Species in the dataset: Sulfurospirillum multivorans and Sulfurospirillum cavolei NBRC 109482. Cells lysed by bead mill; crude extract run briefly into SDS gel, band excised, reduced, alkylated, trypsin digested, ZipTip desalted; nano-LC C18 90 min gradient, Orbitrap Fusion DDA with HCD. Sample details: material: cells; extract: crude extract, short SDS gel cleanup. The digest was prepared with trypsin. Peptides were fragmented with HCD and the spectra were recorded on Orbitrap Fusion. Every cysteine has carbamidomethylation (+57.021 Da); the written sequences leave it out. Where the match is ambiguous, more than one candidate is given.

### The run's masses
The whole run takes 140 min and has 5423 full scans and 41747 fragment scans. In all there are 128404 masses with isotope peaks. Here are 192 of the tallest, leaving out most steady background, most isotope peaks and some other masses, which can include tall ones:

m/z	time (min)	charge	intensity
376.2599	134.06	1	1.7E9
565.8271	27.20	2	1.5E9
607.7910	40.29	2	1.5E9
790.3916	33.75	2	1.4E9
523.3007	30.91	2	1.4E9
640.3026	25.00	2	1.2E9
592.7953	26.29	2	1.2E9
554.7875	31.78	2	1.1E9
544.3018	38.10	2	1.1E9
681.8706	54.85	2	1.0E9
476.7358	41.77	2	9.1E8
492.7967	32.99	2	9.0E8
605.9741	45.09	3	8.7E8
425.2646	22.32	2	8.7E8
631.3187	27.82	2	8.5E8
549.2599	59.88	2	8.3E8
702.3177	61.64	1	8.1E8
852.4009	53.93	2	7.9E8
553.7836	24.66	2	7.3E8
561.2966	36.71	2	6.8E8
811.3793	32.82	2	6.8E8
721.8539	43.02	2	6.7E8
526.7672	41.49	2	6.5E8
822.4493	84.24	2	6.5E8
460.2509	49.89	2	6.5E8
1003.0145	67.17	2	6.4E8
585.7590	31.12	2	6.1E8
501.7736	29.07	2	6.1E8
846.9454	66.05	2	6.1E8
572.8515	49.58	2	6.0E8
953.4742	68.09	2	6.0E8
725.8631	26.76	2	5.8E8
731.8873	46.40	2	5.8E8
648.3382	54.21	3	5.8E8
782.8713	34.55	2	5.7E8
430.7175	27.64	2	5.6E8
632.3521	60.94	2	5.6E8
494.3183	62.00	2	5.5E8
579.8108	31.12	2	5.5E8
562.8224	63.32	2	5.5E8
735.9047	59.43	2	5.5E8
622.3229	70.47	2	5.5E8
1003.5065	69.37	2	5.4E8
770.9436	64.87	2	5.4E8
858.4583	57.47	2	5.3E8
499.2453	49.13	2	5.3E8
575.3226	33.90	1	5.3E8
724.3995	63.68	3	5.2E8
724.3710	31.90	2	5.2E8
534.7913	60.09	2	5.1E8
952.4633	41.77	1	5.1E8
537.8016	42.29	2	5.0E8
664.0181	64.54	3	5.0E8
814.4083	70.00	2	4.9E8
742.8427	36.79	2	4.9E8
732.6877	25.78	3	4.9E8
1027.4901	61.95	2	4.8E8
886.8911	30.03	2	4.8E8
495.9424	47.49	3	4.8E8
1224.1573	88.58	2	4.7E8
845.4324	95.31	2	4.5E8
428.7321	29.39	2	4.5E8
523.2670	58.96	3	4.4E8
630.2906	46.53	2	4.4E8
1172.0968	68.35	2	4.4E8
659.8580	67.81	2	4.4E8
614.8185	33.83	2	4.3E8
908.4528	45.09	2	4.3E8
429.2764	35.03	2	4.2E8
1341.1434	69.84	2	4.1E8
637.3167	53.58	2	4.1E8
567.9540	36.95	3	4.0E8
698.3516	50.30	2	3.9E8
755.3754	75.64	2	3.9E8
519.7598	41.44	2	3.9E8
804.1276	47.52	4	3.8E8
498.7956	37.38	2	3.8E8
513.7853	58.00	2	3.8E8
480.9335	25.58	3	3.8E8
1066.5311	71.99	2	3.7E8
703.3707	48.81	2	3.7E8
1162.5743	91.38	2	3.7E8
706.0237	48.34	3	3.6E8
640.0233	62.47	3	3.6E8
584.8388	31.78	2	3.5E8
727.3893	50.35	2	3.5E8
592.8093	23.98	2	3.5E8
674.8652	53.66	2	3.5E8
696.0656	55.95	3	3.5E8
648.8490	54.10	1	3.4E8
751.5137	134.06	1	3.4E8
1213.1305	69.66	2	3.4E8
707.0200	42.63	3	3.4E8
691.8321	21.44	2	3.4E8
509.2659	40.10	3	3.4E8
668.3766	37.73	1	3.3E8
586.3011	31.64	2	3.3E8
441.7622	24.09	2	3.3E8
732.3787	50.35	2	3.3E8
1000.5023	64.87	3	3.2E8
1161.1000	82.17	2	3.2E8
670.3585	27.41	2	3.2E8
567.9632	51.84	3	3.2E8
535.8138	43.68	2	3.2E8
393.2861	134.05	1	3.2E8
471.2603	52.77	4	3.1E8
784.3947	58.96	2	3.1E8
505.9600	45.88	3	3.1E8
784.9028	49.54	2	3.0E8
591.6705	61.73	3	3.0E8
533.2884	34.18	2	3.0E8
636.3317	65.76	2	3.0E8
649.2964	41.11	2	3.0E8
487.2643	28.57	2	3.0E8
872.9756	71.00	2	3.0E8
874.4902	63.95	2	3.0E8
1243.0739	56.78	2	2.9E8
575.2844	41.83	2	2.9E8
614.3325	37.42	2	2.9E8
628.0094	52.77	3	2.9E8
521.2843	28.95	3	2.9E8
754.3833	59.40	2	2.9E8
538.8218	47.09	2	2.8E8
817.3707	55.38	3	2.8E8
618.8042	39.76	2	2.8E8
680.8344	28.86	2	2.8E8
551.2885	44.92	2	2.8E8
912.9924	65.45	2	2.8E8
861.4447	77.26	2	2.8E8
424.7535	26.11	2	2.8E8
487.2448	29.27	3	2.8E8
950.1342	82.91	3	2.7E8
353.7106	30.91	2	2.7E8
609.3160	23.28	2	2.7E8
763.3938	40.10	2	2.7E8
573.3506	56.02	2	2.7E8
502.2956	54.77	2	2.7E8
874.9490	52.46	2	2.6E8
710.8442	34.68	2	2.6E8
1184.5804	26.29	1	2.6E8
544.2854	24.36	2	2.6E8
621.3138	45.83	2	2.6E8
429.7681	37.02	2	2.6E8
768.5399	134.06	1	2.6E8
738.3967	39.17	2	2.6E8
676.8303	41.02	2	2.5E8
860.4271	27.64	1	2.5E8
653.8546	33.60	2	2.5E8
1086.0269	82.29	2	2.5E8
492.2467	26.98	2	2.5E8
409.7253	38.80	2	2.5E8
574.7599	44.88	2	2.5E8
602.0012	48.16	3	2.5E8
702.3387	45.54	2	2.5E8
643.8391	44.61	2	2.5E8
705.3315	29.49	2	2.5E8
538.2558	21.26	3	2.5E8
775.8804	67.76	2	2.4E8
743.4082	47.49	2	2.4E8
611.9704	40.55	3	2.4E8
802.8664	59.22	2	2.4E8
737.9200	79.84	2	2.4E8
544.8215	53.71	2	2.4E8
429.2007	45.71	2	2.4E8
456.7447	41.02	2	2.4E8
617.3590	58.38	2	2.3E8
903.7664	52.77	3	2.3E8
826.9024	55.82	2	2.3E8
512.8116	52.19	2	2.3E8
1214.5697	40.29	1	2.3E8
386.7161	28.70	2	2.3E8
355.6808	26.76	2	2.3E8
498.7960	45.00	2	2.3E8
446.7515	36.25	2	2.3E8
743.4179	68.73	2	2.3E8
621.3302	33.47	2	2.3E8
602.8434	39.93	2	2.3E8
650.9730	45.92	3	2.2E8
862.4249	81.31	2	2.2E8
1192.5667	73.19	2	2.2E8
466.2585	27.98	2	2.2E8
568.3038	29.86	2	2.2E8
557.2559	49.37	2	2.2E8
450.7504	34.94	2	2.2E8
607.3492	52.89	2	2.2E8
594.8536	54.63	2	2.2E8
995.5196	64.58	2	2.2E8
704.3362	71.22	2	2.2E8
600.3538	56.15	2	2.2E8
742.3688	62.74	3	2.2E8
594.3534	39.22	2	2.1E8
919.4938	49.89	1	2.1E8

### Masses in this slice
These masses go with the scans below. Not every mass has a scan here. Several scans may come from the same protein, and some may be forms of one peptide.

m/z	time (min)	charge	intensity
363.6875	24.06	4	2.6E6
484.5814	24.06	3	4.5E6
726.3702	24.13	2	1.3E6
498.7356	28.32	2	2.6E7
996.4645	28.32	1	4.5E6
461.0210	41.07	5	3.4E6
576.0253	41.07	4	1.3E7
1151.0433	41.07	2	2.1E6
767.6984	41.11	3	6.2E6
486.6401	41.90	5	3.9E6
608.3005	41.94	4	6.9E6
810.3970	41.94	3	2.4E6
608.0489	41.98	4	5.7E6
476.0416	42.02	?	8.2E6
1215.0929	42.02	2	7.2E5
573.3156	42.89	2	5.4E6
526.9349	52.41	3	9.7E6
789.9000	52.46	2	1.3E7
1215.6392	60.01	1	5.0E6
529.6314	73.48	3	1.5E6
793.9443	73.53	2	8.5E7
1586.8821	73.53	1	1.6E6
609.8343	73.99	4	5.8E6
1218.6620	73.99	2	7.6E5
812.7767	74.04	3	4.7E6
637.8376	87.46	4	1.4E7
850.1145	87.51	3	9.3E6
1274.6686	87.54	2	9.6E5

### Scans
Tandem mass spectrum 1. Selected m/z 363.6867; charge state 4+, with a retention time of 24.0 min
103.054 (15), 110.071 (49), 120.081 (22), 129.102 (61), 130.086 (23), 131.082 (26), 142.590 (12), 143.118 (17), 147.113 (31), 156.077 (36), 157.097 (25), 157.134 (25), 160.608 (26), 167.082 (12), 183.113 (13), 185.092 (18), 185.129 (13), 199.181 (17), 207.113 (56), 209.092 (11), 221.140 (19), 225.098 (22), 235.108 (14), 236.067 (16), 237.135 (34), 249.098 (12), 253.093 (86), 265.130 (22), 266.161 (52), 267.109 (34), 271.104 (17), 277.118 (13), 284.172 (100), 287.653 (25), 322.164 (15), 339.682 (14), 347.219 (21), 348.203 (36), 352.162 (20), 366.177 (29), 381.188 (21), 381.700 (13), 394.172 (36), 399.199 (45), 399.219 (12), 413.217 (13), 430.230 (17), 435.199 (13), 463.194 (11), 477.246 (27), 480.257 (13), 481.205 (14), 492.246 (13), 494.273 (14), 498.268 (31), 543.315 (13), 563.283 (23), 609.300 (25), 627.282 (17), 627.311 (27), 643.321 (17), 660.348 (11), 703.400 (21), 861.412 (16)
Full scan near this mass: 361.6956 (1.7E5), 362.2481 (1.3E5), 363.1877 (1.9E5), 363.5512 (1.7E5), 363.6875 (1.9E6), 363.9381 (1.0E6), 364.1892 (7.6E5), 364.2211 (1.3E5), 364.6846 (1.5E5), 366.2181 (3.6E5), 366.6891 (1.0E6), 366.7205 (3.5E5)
Best candidate: KVHEPSFEVDHK, probability 99%
Source protein: Methyl-accepting chemotaxis protein (SMUL_0810, A0AA86DXJ5)
Assigned peaks: 110.071: imm H; 120.081: imm F; 129.102: y1-H2O; 130.086: y1-NH3; 142.590: y2++; 147.113: y1; 266.161: y2-H2O; 284.172: y2; 287.653: b5-NH3++; 339.682: b6++; 347.219: b3-H2O; 348.203: b3-NH3; 352.162: internal VDH; 366.177: internal VHE; 381.188: y3-H2O; 399.199: y3; 413.217: b7++; 477.246: b4-NH3; 480.257: y4-H2O; 481.205: internal EVDH; 494.273: b4; 498.268: y4; 609.300: y5-H2O; 627.311: y5; 660.348: b6-H2O; 861.412: y7

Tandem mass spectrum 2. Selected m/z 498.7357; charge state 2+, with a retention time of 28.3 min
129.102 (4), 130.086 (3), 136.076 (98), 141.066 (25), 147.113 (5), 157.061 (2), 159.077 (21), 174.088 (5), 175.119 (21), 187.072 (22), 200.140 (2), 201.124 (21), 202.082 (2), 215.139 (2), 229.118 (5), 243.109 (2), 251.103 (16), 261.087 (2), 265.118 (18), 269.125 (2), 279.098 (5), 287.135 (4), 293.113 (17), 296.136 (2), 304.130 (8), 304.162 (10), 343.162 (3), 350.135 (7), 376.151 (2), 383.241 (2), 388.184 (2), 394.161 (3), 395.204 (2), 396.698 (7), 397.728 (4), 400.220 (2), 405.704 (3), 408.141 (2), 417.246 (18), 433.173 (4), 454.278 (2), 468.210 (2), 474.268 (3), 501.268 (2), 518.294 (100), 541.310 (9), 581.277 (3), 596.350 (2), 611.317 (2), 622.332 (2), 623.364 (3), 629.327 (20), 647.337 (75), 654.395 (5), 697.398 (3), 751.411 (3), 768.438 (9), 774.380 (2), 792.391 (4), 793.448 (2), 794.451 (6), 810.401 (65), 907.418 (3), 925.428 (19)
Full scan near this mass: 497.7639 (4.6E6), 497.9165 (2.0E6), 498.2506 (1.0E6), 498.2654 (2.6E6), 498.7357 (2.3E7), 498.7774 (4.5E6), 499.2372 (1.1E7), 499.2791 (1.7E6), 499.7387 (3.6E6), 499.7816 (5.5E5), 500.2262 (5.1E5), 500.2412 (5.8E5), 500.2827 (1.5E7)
Best candidate: ADYETLER, probability 99%
Source protein: Methyl-accepting chemotaxis protein (SMUL_0810, A0AA86DXJ5)
Assigned peaks: 136.076: imm Y; 159.077: a2; 175.119: y1; 187.072: b2; 215.139: internal TL; 251.103: internal DY-CO; 265.118: internal YE-CO; 279.098: internal DY; 287.135: y2-NH3; 293.113: internal YE; 304.162: y2; 350.135: b3; 376.151: internal YET-H2O; 394.161: internal YET; 396.698: y6-H2O++; 400.220: y3-NH3; 405.704: y6++; 408.141: internal DYE; 417.246: y3; 501.268: y4-NH3; 518.294: y4; 629.327: y5-H2O; 647.337: y5; 792.391: y6-H2O; 810.401: y6; 907.418: y7-H2O; 925.428: y7
Further peaks fit a co-eluting peptide: DLNLSAHVK (2+, m/z 498.78): 147.113: y1; 229.118: b2; 343.162: b3; 383.241: y3; 454.278: y4; 541.310: y5; 654.395: y6; 768.438: y7

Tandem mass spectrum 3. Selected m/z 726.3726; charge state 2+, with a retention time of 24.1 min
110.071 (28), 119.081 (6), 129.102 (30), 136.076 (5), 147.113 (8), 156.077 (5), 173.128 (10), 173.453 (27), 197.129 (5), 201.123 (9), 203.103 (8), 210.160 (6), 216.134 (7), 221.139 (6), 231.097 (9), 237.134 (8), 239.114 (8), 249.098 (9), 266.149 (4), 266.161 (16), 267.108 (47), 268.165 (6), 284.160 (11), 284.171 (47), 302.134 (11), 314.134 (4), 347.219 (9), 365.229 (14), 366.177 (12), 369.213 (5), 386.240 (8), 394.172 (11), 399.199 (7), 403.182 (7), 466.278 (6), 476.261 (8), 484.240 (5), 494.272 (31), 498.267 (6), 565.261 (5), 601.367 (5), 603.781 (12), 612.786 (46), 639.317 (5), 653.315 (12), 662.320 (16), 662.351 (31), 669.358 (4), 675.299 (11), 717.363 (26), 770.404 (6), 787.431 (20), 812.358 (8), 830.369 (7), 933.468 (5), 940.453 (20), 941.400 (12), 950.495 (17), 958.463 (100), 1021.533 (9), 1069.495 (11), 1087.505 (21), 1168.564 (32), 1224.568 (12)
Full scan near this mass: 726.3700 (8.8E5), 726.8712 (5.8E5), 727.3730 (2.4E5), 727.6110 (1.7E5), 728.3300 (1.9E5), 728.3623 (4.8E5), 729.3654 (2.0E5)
Same neutral mass as scan 1, in a different charge state and at about the same time. Recurring here: scan 1's b4, y1, y2, y3 and y4.
Best candidate: KVHEPSFEVDHK, probability 90%
Source protein: Methyl-accepting chemotaxis protein (SMUL_0810, A0AA86DXJ5)
Assigned peaks: 110.071: imm H; 129.102: y1-H2O; 147.113: y1; 210.160: b2-H2O; 237.134: internal VH; 239.114: internal HE-CO; 249.098: internal HE-H2O; 266.161: y2-H2O; 267.108: internal HE; 284.171: y2; 314.134: internal EPS; 347.219: b3-H2O; 365.229: b3; 366.177: internal VHE; 399.199: y3; 466.278: a4; 476.261: b4-H2O; 494.272: b4; 498.267: y4; 603.781: y10-H2O++; 612.786: y10++; 653.315: b11++; 662.320: y11++; 675.299: internal PSFEVD; 717.363: p-H2O++; 940.453: y8-H2O; 958.463: y8; 1069.495: y9-H2O; 1087.505: y9; 1168.564: b10; 1224.568: y10

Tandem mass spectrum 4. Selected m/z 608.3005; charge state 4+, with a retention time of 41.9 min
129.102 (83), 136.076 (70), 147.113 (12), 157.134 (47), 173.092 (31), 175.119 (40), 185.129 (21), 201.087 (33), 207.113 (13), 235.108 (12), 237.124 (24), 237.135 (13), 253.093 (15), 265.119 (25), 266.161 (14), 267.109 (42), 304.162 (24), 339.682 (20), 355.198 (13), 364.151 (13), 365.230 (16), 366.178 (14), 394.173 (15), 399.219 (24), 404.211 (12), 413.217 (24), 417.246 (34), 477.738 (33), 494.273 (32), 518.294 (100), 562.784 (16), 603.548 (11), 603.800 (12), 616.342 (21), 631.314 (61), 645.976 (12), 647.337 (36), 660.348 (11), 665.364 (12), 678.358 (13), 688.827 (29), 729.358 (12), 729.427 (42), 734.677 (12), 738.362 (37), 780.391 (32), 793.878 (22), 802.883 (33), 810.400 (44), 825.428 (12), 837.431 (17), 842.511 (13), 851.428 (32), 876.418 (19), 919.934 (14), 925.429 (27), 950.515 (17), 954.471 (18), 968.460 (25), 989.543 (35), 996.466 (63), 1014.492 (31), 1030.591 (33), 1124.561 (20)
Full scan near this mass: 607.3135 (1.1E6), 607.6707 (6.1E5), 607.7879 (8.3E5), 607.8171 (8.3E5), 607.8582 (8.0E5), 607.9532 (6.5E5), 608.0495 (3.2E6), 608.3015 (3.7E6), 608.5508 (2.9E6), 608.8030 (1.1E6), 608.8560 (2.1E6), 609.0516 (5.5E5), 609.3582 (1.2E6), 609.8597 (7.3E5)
Best candidate: KVHEPSFEVDHKADYETLER at M+1, probability 99%
Source protein: Methyl-accepting chemotaxis protein (SMUL_0810, A0AA86DXJ5)
Assigned peaks: 136.076: imm Y; 175.119: y1; 207.113: internal SF-CO; 235.108: internal SF; 237.135: internal VH; 253.093: internal DH; 266.161: internal HK; 267.109: internal HE; 304.162: y2; 339.682: b6++; 364.151: internal SFE; 365.230: b3; 366.178: internal VHE; 404.211: b7-H2O++; 413.217: b7++; 417.246: y3; 477.738: b8++; 494.273: b4; 518.294: y4; 562.784: y9++; 603.548: p-H2O++++; 603.800: p-NH3++++; 631.314: y10++; 645.976: y16+++; 647.337: y5; 660.348: b6-H2O; 678.358: b6; 688.827: y11++; 729.358: y12-H2O++; 734.677: y18+++; 738.362: y12++; 793.878: y13-H2O++; 802.883: y13++; 810.400: y6; 825.428: b7; 876.418: y14++; 919.934: y15++; 925.429: y7; 954.471: b8; 968.460: y16++; 996.466: y8; 1124.561: y9

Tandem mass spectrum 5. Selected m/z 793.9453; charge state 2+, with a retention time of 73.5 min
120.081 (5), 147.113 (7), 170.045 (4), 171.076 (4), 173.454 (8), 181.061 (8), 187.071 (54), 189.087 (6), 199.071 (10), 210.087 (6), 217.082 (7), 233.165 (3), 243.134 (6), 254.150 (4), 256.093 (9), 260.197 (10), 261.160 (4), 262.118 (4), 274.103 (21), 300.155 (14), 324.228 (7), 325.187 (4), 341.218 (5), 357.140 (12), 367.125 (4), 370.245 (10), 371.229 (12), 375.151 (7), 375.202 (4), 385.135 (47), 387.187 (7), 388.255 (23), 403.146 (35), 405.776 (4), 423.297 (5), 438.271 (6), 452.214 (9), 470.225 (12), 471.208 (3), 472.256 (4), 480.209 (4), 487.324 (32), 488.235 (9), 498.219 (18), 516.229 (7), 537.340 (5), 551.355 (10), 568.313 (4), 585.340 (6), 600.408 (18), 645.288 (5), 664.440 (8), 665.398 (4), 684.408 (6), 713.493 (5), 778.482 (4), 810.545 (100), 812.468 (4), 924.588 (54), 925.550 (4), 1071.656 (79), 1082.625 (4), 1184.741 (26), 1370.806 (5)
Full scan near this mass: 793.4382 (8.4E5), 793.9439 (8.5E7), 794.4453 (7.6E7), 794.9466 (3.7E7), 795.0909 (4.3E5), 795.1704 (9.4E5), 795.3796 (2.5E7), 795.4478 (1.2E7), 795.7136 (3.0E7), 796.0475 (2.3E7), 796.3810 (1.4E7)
Best candidate: ESGEIFNPLLVQLK, probability 99%
Source protein: Methyl-accepting chemotaxis protein (SMUL_0810, A0AA86DXJ5)
Assigned peaks: 120.081: imm F; 147.113: y1; 187.071: internal GE; 189.087: a2; 199.071: b2-H2O; 217.082: b2; 233.165: internal IF-CO; 243.134: internal EI; 256.093: b3-H2O; 260.197: y2; 261.160: internal IF; 262.118: internal FN; 274.103: b3; 300.155: internal GEI; 324.228: internal PLL; 325.187: internal NPL; 341.218: internal LVQ; 370.245: y3-H2O; 371.229: y3-NH3; 375.151: a4; 375.202: internal IFN; 385.135: b4-H2O; 387.187: internal SGEI; 388.255: y3; 403.146: b4; 405.776: y7++; 423.297: internal PLLV; 438.271: internal NPLL; 472.256: internal IFNP; 487.324: y4; 488.235: a5; 498.219: b5-H2O; 516.229: b5; 551.355: internal PLLVQ; 600.408: y5; 645.288: b6-H2O; 664.440: internal PLLVQL; 713.493: y6; 810.545: y7; 924.588: y8; 1071.656: y9; 1184.741: y10; 1370.806: y12

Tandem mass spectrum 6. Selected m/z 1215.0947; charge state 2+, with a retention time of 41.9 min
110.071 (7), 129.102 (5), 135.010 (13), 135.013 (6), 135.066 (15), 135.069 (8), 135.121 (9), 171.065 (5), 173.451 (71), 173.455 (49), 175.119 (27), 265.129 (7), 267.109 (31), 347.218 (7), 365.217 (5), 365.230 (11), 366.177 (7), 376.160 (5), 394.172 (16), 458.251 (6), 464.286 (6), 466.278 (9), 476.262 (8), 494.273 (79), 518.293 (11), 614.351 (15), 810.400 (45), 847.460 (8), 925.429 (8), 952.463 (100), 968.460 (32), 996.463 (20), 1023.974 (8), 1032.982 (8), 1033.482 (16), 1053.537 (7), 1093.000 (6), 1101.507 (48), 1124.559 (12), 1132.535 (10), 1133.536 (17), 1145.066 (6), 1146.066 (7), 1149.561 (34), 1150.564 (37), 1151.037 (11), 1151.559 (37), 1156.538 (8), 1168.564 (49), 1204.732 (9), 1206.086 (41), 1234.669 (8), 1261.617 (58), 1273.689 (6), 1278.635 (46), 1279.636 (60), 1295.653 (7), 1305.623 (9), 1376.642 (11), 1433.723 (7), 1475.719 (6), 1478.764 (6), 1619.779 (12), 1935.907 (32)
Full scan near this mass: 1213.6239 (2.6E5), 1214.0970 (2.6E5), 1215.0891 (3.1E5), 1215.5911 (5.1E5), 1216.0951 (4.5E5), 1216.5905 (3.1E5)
Against scan 3, this peptide measures about 977.44 Da heavier. Shared peaks include scan 3's b3, b4 and b10. Moved by the same mass: scan 3's y1 to 1124.559 (y9 here), y2 to 1261.617 (y10 here), y3 to 1376.642 (y11 here), y4 to 1475.719 (y12 here), y8 to 1935.907 (y16 here).
Best candidate: KVHEPSFEVDHKADYETLER, probability 99%
Source protein: Methyl-accepting chemotaxis protein (SMUL_0810, A0AA86DXJ5)
Assigned peaks: 110.071: imm H; 175.119: y1; 267.109: internal HE; 347.218: b3-H2O; 365.230: b3; 366.177: internal VHE; 466.278: a4; 476.262: b4-H2O; 494.273: b4; 518.293: y4; 810.400: y6; 925.429: y7; 968.460: y16++; 996.463: y8; 1023.974: y17-H2O++; 1032.982: y17++; 1033.482: y17++ isotope; 1053.537: b9; 1093.000: y18-NH3++; 1101.507: y18++; 1124.559: y9; 1151.037: y19++; 1168.564: b10; 1206.086: p-H2O++; 1261.617: y10; 1305.623: b11; 1376.642: y11; 1433.723: b12; 1475.719: y12; 1619.779: b14; 1935.907: y16

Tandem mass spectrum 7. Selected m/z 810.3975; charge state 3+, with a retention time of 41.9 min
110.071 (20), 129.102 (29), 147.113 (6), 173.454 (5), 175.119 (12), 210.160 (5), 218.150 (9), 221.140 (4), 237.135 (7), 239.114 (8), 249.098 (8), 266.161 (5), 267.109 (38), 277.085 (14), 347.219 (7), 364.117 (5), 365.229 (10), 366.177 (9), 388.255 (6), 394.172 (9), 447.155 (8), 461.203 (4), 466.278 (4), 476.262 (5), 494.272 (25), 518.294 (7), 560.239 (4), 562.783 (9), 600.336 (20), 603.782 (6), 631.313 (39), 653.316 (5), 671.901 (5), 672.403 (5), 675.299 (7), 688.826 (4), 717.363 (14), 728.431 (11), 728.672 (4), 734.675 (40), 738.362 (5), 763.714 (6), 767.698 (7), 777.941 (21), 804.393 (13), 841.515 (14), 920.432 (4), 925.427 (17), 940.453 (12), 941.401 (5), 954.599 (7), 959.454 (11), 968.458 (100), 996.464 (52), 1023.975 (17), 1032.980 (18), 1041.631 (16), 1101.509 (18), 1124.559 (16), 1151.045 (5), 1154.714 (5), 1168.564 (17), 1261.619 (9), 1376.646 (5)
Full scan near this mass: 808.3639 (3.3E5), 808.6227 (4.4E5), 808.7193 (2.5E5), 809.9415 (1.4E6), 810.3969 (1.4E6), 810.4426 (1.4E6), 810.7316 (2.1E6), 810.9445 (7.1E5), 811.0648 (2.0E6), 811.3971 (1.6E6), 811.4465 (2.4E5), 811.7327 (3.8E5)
Same neutral mass as scan 6, at another charge and at about the same time. Shared peaks include scan 6's y8, y9, y10, y11, y16++, y17++, y18++ and y19++.
Best candidate: KVHEPSFEVDHKADYETLER, probability 99%
Source protein: Methyl-accepting chemotaxis protein (SMUL_0810, A0AA86DXJ5)
Assigned peaks: 110.071: imm H; 175.119: y1; 210.160: b2-H2O; 237.135: internal VH; 239.114: internal HE-CO; 249.098: internal HE-H2O; 266.161: internal HK; 267.109: internal HE; 347.219: b3-H2O; 365.229: b3; 366.177: internal VHE; 461.203: internal EPSF; 466.278: a4; 476.262: b4-H2O; 494.272: b4; 518.294: y4; 562.783: y9++; 631.313: y10++; 653.316: b11++; 675.299: internal PSFEVD; 688.826: y11++; 717.363: b12++; 734.675: y18+++; 738.362: y12++; 767.698: y19+++; 804.393: p-H2O+++; 925.427: y7; 959.454: y16-H2O++; 968.458: y16++; 996.464: y8; 1023.975: y17-H2O++; 1032.980: y17++; 1101.509: y18++; 1124.559: y9; 1151.045: y19++; 1168.564: b10; 1261.619: y10; 1376.646: y11
Further peaks fit a co-eluting peptide: M[Oxidation]ESTLSIIKPDAVAK (2+, m/z 809.94): 147.113: y1; 218.150: y2; 277.085: b2; 364.117: b3; 388.255: y4; 600.336: y6; 728.431: y7; 841.515: y8; 954.599: y9; 1041.631: y10; 1154.714: y11

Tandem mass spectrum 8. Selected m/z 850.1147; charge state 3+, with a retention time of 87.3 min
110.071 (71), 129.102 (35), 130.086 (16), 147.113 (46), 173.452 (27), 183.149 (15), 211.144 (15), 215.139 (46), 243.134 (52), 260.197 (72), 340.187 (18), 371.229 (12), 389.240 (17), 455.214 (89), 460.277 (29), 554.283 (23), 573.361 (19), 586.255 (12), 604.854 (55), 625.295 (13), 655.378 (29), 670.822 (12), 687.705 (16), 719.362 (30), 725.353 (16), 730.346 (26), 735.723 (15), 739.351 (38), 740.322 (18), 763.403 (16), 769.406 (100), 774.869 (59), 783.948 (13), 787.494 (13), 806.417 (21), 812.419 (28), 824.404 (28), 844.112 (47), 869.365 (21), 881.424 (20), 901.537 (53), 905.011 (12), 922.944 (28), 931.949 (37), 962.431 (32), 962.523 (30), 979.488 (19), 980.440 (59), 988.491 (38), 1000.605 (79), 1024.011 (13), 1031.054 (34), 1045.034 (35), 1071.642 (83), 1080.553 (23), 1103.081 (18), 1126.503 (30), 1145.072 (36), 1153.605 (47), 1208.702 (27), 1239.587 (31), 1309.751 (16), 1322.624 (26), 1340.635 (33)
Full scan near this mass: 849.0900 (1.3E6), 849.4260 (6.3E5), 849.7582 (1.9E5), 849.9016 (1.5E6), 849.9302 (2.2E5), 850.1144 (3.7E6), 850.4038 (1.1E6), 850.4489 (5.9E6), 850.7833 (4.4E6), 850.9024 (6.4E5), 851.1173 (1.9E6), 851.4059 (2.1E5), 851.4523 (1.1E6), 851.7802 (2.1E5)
Best candidate: IETGSHDEISGITHAVNTLLAELK, probability 99%
Source protein: Methyl-accepting chemotaxis protein (SMUL_0810, A0AA86DXJ5)
Assigned peaks: 110.071: imm H; 129.102: y1-H2O; 130.086: y1-NH3; 147.113: y1; 215.139: a2; 243.134: b2; 260.197: y2; 371.229: y3-H2O; 389.240: y3; 460.277: y4; 573.361: y5; 604.854: y11++; 625.295: b6; 655.378: y12++; 670.822: b13++; 730.346: b14-H2O++; 735.723: y21+++; 739.351: b14++; 740.322: b7; 769.406: y22+++; 774.869: b15++; 783.948: y15++; 787.494: y7; 812.419: y23+++; 824.404: b16++; 844.112: p-H2O+++; 869.365: b8; 881.424: b17++; 901.537: y8; 905.011: y17++; 922.944: b18-H2O++; 931.949: b18++; 962.523: y18++; 979.488: b19-H2O++; 988.491: b19++; 1000.605: y9; 1031.054: y19++; 1045.034: b20++; 1071.642: y10; 1080.553: b21++; 1103.081: y21++; 1126.503: b11; 1145.072: b22++; 1153.605: y22++; 1208.702: y11; 1239.587: b12; 1309.751: y12; 1322.624: b13-H2O; 1340.635: b13

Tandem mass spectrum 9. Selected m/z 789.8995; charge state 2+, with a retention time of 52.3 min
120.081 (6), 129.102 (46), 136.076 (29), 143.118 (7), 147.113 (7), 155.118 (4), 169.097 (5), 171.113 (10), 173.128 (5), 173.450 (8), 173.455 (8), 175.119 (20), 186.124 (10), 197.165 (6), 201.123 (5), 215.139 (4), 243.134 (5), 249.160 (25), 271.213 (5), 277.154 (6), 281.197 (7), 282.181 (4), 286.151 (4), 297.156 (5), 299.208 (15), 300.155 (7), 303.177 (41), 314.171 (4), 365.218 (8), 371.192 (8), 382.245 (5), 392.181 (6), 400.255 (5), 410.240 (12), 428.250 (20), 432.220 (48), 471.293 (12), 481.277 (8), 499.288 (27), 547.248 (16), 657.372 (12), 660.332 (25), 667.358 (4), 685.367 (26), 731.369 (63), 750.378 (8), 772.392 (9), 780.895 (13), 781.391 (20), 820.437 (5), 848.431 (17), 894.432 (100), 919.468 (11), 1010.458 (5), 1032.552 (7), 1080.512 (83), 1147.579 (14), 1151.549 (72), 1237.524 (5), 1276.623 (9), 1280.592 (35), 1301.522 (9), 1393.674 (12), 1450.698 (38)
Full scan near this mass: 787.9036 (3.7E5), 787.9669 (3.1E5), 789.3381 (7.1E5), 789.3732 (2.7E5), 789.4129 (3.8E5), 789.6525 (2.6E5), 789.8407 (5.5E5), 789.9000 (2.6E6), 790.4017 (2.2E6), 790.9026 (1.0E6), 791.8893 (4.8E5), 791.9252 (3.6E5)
Best candidate: KGLEAWYALDEQR, probability 99%
Source protein: Methyl-accepting chemotaxis protein (SMUL_0810, A0AA86DXJ5)
Assigned peaks: 136.076: imm Y; 143.118: internal GL-CO; 169.097: b2-NH3; 171.113: internal GL; 175.119: y1; 186.124: b2; 215.139: internal LE-CO; 243.134: internal LE; 271.213: a3; 281.197: b3-H2O; 282.181: b3-NH3; 286.151: y2-NH3; 299.208: b3; 300.155: internal GLE; 303.177: y2; 314.171: internal LEA; 371.192: internal GLEA; 400.255: a4; 410.240: b4-H2O; 428.250: b4; 432.220: y3; 471.293: a5; 481.277: b5-H2O; 499.288: b5; 547.248: y4; 657.372: a6; 660.332: y5; 667.358: b6-H2O; 685.367: b6; 731.369: y6; 780.895: p-H2O++; 781.391: p-NH3++; 820.437: a7; 848.431: b7; 894.432: y7; 919.468: b8; 1032.552: b9; 1080.512: y8; 1147.579: b10; 1151.549: y9; 1276.623: b11; 1280.592: y10; 1393.674: y11; 1450.698: y12

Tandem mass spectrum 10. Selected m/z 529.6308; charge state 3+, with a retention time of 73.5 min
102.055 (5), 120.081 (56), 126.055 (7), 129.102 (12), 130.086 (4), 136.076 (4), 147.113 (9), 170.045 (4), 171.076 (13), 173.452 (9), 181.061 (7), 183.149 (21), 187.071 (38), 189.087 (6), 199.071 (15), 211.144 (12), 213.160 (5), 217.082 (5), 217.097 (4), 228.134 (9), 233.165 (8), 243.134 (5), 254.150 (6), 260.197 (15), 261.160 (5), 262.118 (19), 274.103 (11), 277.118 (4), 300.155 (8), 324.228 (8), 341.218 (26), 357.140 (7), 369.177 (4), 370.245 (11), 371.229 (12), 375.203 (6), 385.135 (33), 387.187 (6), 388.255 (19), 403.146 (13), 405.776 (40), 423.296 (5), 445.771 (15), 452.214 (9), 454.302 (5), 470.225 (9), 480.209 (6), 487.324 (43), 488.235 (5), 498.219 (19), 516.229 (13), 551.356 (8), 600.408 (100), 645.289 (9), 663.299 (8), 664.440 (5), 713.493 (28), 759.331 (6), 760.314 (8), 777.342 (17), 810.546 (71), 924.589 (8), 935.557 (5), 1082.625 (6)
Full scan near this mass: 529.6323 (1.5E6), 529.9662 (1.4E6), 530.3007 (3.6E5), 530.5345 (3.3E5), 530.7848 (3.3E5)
Same neutral mass as scan 5, in a different charge state and at about the same time. Recurring here: that scan's y2, y3, y4, y5, y6, y7, y7++ and y8.
Best candidate: ESGEIFNPLLVQLK, probability 99%
Source protein: Methyl-accepting chemotaxis protein (SMUL_0810, A0AA86DXJ5)
Assigned peaks: 102.055: a1; 120.081: imm F; 129.102: y1-H2O; 130.086: y1-NH3; 147.113: y1; 183.149: internal PL-CO; 187.071: internal GE; 189.087: a2; 199.071: b2-H2O; 211.144: internal PL; 213.160: internal LV; 217.082: b2; 228.134: internal VQ; 233.165: internal IF-CO; 243.134: internal EI; 260.197: y2; 261.160: internal IF; 262.118: internal FN; 274.103: b3; 300.155: internal GEI; 324.228: internal PLL; 341.218: internal LVQ; 370.245: y3-H2O; 371.229: y3-NH3; 375.203: internal IFN; 385.135: b4-H2O; 387.187: internal SGEI; 388.255: y3; 403.146: b4; 405.776: y7++; 423.296: internal PLLV; 454.302: internal LLVQ; 487.324: y4; 488.235: a5; 498.219: b5-H2O; 516.229: b5; 551.356: internal PLLVQ; 600.408: y5; 645.289: b6-H2O; 663.299: b6; 664.440: internal PLLVQL; 713.493: y6; 759.331: b7-H2O; 760.314: b7-NH3; 777.342: b7; 810.546: y7; 924.589: y8

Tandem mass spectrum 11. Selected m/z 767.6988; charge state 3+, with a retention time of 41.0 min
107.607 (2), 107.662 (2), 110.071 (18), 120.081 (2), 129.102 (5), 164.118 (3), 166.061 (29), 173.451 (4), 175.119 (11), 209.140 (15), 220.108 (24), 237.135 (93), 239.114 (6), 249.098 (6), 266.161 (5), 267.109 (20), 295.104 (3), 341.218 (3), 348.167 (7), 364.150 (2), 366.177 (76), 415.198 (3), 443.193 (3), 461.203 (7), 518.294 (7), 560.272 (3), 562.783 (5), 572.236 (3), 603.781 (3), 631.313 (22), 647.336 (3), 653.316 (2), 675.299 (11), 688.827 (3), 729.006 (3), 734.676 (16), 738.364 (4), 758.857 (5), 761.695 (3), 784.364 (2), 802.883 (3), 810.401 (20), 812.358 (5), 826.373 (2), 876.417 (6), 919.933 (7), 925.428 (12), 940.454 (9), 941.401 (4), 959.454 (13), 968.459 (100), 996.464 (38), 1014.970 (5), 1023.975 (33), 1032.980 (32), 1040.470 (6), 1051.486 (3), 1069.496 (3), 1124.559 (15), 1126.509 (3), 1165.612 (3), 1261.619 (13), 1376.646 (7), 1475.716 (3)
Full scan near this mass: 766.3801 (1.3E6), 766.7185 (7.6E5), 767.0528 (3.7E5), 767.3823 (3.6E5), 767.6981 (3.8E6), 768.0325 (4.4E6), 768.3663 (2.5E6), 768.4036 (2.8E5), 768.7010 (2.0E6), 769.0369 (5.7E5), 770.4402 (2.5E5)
Against scan 7, the neutral mass is about 128.10 Da lighter. Recurring here: that scan's y9, y9++, y10, y10++, y12++, y16++, y17++ and y18+++. Moved by the same mass, divided by the ion's charge: that scan's b3 to 237.135 (b2 here), b4 to 366.177 (b3 here), b10 to 1040.470 (b9 here), b12++ to 653.316 (b11++ here).
Best candidate: VHEPSFEVDHKADYETLER, probability 99%
Source protein: Methyl-accepting chemotaxis protein (SMUL_0810, A0AA86DXJ5)
Assigned peaks: 110.071: imm H; 120.081: imm F; 175.119: y1; 209.140: a2; 237.135: b2; 239.114: internal HE-CO; 249.098: internal HE-H2O; 266.161: internal HK; 267.109: internal HE; 348.167: b3-H2O; 364.150: internal SFE; 366.177: b3; 461.203: internal EPSF; 518.294: y4; 560.272: internal PSFEV; 562.783: y9++; 631.313: y10++; 647.336: y5; 653.316: b11++; 675.299: internal PSFEVD; 734.676: y18+++; 738.364: y12++; 761.695: p-H2O+++; 802.883: y13++; 810.401: y6; 826.373: b7; 876.417: y14++; 919.933: y15++; 959.454: y16-H2O++; 968.459: y16++; 996.464: y8; 1023.975: y17-H2O++; 1032.980: y17++; 1040.470: b9; 1124.559: y9; 1261.619: y10; 1475.716: y12

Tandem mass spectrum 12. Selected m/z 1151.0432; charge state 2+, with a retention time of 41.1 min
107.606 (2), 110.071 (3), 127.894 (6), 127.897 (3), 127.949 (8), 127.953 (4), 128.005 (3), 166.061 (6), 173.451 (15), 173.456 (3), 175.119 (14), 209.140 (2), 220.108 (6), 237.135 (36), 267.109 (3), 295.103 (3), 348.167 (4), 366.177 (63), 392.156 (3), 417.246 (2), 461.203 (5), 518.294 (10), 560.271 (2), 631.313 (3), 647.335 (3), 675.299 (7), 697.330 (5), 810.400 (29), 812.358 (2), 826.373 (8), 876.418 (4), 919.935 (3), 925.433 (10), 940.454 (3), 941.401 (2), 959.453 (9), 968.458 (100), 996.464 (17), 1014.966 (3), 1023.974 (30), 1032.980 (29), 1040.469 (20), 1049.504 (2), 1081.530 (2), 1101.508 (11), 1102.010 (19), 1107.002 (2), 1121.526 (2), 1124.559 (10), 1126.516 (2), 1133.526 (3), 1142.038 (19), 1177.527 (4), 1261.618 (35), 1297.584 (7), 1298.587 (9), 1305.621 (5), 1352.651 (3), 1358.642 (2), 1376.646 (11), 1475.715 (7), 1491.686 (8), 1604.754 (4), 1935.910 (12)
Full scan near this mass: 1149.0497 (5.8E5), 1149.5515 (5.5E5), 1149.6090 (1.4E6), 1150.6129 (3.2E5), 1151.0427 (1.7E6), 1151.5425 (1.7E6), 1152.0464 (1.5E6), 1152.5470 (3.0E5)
Same neutral mass as scan 11, in a different charge state and at about the same time. The peaks in common include scan 11's y9, y10, y10++, y12, y14++, y15++, y16++ and y17++.
Best candidate: VHEPSFEVDHKADYETLER, probability 99%
Source protein: Methyl-accepting chemotaxis protein (SMUL_0810, A0AA86DXJ5)
Assigned peaks: 110.071: imm H; 175.119: y1; 209.140: a2; 237.135: b2; 267.109: internal HE; 348.167: b3-H2O; 366.177: b3; 417.246: y3; 461.203: internal EPSF; 518.294: y4; 560.271: internal PSFEV; 631.313: y10++; 647.335: y5; 675.299: internal PSFEVD; 697.330: b6; 810.400: y6; 826.373: b7; 876.418: y14++; 919.935: y15++; 925.433: b8; 959.453: y16-H2O++; 968.458: y16++; 996.464: y8; 1023.974: y17-H2O++; 1032.980: y17++; 1040.469: b9; 1101.508: y18++; 1102.010: y18++ isotope; 1124.559: y9; 1142.038: p-H2O++; 1177.527: b10; 1261.618: y10; 1305.621: b11; 1358.642: b12-H2O; 1475.715: y12; 1491.686: b13; 1604.754: y13; 1935.910: y16

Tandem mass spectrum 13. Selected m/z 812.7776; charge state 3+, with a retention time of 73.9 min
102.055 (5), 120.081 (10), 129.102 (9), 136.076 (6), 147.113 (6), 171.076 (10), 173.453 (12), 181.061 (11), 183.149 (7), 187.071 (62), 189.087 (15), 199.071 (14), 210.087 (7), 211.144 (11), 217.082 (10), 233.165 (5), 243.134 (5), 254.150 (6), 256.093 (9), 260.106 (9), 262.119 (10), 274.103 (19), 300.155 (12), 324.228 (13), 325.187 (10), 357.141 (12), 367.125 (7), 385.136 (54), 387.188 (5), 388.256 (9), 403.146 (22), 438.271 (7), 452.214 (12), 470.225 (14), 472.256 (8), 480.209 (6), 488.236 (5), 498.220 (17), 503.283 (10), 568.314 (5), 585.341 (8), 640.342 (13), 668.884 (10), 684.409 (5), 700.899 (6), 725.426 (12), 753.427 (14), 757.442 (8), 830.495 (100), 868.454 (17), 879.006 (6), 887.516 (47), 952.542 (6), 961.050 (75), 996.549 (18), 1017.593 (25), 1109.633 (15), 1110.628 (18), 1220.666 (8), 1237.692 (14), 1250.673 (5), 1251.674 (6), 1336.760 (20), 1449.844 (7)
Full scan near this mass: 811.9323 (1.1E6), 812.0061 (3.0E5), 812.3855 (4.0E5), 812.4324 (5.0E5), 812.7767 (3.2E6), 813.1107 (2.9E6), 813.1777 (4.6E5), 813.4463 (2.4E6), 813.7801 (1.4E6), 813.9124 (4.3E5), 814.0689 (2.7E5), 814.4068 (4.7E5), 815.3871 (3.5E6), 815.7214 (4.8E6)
Compared with scan 5, this peptide measures about 849.43 Da heavier. Recurring here: scan 5's b2, b3, b4, y1 and y3. Shifted by that mass, divided by the ion's charge: that scan's y2 to 1109.633 (y9 here), y4 to 1336.760 (y11 here), y5 to 1449.844 (y12 here), y7++ to 830.495 (y14++ here).
Best candidate: ESGEIFNPLLVQLKDIHDQIK, probability 99%
Source protein: Methyl-accepting chemotaxis protein (SMUL_0810, A0AA86DXJ5)
Assigned peaks: 102.055: a1; 120.081: imm F; 129.102: y1-H2O; 147.113: y1; 183.149: internal PL-CO; 187.071: internal GE; 189.087: a2; 199.071: b2-H2O; 211.144: internal PL; 217.082: b2; 243.134: internal EI; 256.093: b3-H2O; 262.119: internal FN; 274.103: b3; 300.155: internal GEI; 324.228: internal PLL; 325.187: internal NPL; 385.136: b4-H2O; 387.188: internal SGEI; 388.256: y3; 403.146: b4; 438.271: internal NPLL; 472.256: internal IFNP; 498.220: b5-H2O; 503.283: y4; 640.342: y5; 668.884: y11++; 725.426: y12++; 753.427: y6; 830.495: y14++; 868.454: y7; 879.006: y15-NH3++; 887.516: y15++; 952.542: y16-NH3++; 961.050: y16++; 996.549: y8; 1017.593: y17++; 1109.633: y9; 1110.628: y19++; 1220.666: y10-NH3; 1237.692: y10; 1336.760: y11; 1449.844: y12

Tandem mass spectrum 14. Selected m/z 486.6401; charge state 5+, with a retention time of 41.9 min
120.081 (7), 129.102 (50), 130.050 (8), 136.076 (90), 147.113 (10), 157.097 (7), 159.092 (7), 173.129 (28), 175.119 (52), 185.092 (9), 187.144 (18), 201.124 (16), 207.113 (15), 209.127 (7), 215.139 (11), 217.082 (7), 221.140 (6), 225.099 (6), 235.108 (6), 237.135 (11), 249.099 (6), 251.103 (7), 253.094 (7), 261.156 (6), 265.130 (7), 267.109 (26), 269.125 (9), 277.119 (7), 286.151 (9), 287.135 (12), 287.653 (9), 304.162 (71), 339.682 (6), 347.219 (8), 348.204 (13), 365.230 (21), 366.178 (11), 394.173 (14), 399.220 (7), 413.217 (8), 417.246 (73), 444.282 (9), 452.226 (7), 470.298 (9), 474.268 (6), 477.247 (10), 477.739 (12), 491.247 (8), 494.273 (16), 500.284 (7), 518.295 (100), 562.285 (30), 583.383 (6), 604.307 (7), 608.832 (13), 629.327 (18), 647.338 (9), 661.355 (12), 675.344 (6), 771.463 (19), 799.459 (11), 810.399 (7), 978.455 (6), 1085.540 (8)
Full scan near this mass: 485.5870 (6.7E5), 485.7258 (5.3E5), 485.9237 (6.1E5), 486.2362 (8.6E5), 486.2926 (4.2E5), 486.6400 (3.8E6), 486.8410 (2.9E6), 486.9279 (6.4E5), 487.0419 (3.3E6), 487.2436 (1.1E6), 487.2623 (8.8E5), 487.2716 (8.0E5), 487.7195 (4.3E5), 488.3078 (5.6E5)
Same neutral mass as scan 7, at another charge and at about the same time. The peaks in common include that scan's b3, b4, y1 and y4.
Best candidate: KVHEPSFEVDHKADYETLER, probability 99%
Source protein: Methyl-accepting chemotaxis protein (SMUL_0810, A0AA86DXJ5)
Assigned peaks: 120.081: imm F; 136.076: imm Y; 157.097: internal PS-CO; 175.119: y1; 185.092: internal PS; 187.144: internal TL-CO; 207.113: internal SF-CO; 209.127: y3++; 215.139: internal TL; 225.099: internal DH-CO; 235.108: internal SF; 237.135: internal VH; 249.099: internal HE-H2O; 253.094: internal DH; 267.109: internal HE; 277.119: internal FE; 286.151: y2-H2O; 287.135: y2-NH3; 287.653: b5-NH3++; 304.162: y2; 339.682: b6++; 347.219: b3-H2O; 348.204: b3-NH3; 365.230: b3; 366.178: internal VHE; 413.217: b7++; 417.246: y3; 452.226: internal DHKA; 477.247: b4-NH3; 477.739: b8++; 494.273: b4; 500.284: y4-H2O; 518.295: y4; 629.327: y5-H2O; 647.338: y5; 810.399: y6; 978.455: y8-H2O

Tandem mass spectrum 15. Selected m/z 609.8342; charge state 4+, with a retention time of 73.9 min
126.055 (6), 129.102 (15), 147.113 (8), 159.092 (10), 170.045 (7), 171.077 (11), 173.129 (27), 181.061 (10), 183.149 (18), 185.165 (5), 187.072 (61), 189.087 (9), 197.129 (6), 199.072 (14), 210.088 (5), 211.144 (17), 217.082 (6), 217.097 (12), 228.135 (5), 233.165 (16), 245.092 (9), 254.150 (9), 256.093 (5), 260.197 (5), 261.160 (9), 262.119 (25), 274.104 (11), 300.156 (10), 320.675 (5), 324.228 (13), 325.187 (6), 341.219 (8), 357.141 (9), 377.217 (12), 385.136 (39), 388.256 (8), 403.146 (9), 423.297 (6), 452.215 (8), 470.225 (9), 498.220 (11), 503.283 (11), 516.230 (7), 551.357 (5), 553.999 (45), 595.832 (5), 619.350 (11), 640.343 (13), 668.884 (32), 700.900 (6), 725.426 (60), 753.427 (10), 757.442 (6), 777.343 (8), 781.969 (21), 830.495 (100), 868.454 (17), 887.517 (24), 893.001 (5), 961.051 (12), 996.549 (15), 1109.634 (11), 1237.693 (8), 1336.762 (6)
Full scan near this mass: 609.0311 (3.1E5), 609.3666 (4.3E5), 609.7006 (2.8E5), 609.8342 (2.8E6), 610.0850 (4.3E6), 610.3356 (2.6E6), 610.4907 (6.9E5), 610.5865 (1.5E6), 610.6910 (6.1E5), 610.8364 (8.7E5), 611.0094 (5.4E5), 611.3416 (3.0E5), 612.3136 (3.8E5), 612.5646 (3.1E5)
The same neutral mass as scan 13, in a different charge state and at about the same time. Shared peaks include that scan's y9, y10, y11, y11++, y12++, y14++, y15++ and y16++.
Best candidate: ESGEIFNPLLVQLKDIHDQIK, probability 99%
Source protein: Methyl-accepting chemotaxis protein (SMUL_0810, A0AA86DXJ5)
Assigned peaks: 129.102: y1-H2O; 147.113: y1; 183.149: internal PL-CO; 187.072: internal GE; 189.087: a2; 199.072: b2-H2O; 211.144: internal PL; 217.082: b2; 228.135: internal VQ; 233.165: internal IF-CO; 256.093: b3-H2O; 260.197: y2; 261.160: internal IF; 262.119: internal FN; 274.104: b3; 300.156: internal GEI; 320.675: y5++; 324.228: internal PLL; 325.187: internal NPL; 341.219: internal LVQ; 377.217: y6++; 385.136: b4-H2O; 388.256: y3; 403.146: b4; 423.297: internal PLLV; 498.220: b5-H2O; 503.283: y4; 516.230: b5; 551.357: internal PLLVQ; 553.999: y14+++; 619.350: y10++; 640.343: y5; 668.884: y11++; 725.426: y12++; 753.427: y6; 777.343: b7; 781.969: y13++; 830.495: y14++; 868.454: y7; 887.517: y15++; 961.051: y16++; 996.549: y8; 1109.634: y9; 1237.693: y10; 1336.762: y11

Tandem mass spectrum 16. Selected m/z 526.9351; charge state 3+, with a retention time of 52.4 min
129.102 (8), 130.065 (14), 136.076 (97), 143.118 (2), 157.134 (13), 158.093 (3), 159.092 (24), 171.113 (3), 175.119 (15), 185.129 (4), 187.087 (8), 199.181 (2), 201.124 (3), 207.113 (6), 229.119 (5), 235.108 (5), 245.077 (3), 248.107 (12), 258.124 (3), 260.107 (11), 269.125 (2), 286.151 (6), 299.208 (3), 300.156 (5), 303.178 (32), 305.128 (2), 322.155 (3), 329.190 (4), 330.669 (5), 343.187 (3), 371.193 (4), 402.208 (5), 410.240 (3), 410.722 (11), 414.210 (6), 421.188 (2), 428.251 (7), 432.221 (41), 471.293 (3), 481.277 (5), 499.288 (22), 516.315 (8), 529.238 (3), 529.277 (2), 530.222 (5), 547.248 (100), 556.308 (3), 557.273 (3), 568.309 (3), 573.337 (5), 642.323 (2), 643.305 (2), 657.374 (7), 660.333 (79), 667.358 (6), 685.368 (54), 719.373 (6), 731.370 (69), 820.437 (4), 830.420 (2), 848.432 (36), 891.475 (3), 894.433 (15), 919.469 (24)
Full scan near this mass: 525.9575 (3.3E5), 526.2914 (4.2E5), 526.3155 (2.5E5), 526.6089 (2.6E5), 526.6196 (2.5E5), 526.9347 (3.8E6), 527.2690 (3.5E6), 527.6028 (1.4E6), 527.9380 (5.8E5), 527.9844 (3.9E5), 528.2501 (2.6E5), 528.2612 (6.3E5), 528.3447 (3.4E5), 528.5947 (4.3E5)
Same neutral mass as scan 9, at another charge and at about the same time. The peaks in common include that scan's b8, y1, y2, y3, y4, y5, y6 and y7.
Best candidate: KGLEAWYALDEQR, probability 99%
Source protein: Methyl-accepting chemotaxis protein (SMUL_0810, A0AA86DXJ5)
Assigned peaks: 136.076: imm Y; 143.118: internal GL-CO; 157.134: internal AL-CO; 158.093: y1-NH3; 159.092: imm W; 171.113: internal GL; 175.119: y1; 185.129: internal AL; 201.124: internal LD-CO; 207.113: internal YA-CO; 229.119: internal LD; 235.108: internal YA; 245.077: internal DE; 258.124: internal AW; 286.151: y2-NH3; 299.208: b3; 300.156: internal GLE; 303.178: y2; 322.155: y5-NH3++; 330.669: y5++; 343.187: b6++; 371.193: internal GLEA; 410.240: b4-H2O; 414.210: y3-H2O; 421.188: internal AWY; 428.251: b4; 432.221: y3; 471.293: a5; 481.277: b5-H2O; 499.288: b5; 529.238: y4-H2O; 530.222: y4-NH3; 547.248: y4; 642.323: y5-H2O; 643.305: y5-NH3; 657.374: a6; 660.333: y5; 667.358: b6-H2O; 685.368: b6; 731.370: y6; 820.437: a7; 830.420: b7-H2O; 848.432: b7; 891.475: a8; 894.433: y7; 919.469: b8

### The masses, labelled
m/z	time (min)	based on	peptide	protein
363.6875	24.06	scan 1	KVHEPSFEVDHK	Methyl-accepting chemotaxis protein (A0AA86DXJ5)
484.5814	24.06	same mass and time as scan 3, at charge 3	KVHEPSFEVDHK	Methyl-accepting chemotaxis protein (A0AA86DXJ5)
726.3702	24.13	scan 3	KVHEPSFEVDHK	Methyl-accepting chemotaxis protein (A0AA86DXJ5)
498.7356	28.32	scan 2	ADYETLER	Methyl-accepting chemotaxis protein (A0AA86DXJ5)
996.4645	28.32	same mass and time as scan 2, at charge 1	ADYETLER	Methyl-accepting chemotaxis protein (A0AA86DXJ5)
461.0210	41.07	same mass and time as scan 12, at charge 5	VHEPSFEVDHKADYETLER	Methyl-accepting chemotaxis protein (A0AA86DXJ5)
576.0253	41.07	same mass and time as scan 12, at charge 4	VHEPSFEVDHKADYETLER	Methyl-accepting chemotaxis protein (A0AA86DXJ5)
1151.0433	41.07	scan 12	VHEPSFEVDHKADYETLER	Methyl-accepting chemotaxis protein (A0AA86DXJ5)
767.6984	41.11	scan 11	VHEPSFEVDHKADYETLER	Methyl-accepting chemotaxis protein (A0AA86DXJ5)
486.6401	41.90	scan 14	KVHEPSFEVDHKADYETLER	Methyl-accepting chemotaxis protein (A0AA86DXJ5)
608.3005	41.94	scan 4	KVHEPSFEVDHKADYETLER at M+1	Methyl-accepting chemotaxis protein (A0AA86DXJ5)
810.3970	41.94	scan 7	KVHEPSFEVDHKADYETLER	Methyl-accepting chemotaxis protein (A0AA86DXJ5)
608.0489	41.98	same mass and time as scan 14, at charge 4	KVHEPSFEVDHKADYETLER	Methyl-accepting chemotaxis protein (A0AA86DXJ5)
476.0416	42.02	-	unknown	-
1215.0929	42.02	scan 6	KVHEPSFEVDHKADYETLER	Methyl-accepting chemotaxis protein (A0AA86DXJ5)
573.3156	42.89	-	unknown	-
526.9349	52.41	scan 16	KGLEAWYALDEQR	Methyl-accepting chemotaxis protein (A0AA86DXJ5)
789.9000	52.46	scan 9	KGLEAWYALDEQR	Methyl-accepting chemotaxis protein (A0AA86DXJ5)
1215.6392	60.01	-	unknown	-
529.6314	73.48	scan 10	ESGEIFNPLLVQLK	Methyl-accepting chemotaxis protein (A0AA86DXJ5)
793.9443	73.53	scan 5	ESGEIFNPLLVQLK	Methyl-accepting chemotaxis protein (A0AA86DXJ5)
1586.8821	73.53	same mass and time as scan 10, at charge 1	ESGEIFNPLLVQLK	Methyl-accepting chemotaxis protein (A0AA86DXJ5)
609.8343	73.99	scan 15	ESGEIFNPLLVQLKDIHDQIK	Methyl-accepting chemotaxis protein (A0AA86DXJ5)
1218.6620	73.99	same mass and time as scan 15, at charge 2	ESGEIFNPLLVQLKDIHDQIK	Methyl-accepting chemotaxis protein (A0AA86DXJ5)
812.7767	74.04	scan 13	ESGEIFNPLLVQLKDIHDQIK	Methyl-accepting chemotaxis protein (A0AA86DXJ5)
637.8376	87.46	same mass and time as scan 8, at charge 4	IETGSHDEISGITHAVNTLLAELK	Methyl-accepting chemotaxis protein (A0AA86DXJ5)
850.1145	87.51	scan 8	IETGSHDEISGITHAVNTLLAELK	Methyl-accepting chemotaxis protein (A0AA86DXJ5)
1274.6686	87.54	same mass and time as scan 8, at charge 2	IETGSHDEISGITHAVNTLLAELK	Methyl-accepting chemotaxis protein (A0AA86DXJ5)

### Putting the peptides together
- Scans 1, 2, 3, 4, 5, 6, 7, 8, 9, 10, 11, 12, 13, 14, 15 and 16: 8 peptides of Methyl-accepting chemotaxis protein (SMUL_0810, A0AA86DXJ5). These scans cover residues 106-118, 128-147, 151-171 and 231-254 of its 537 residues.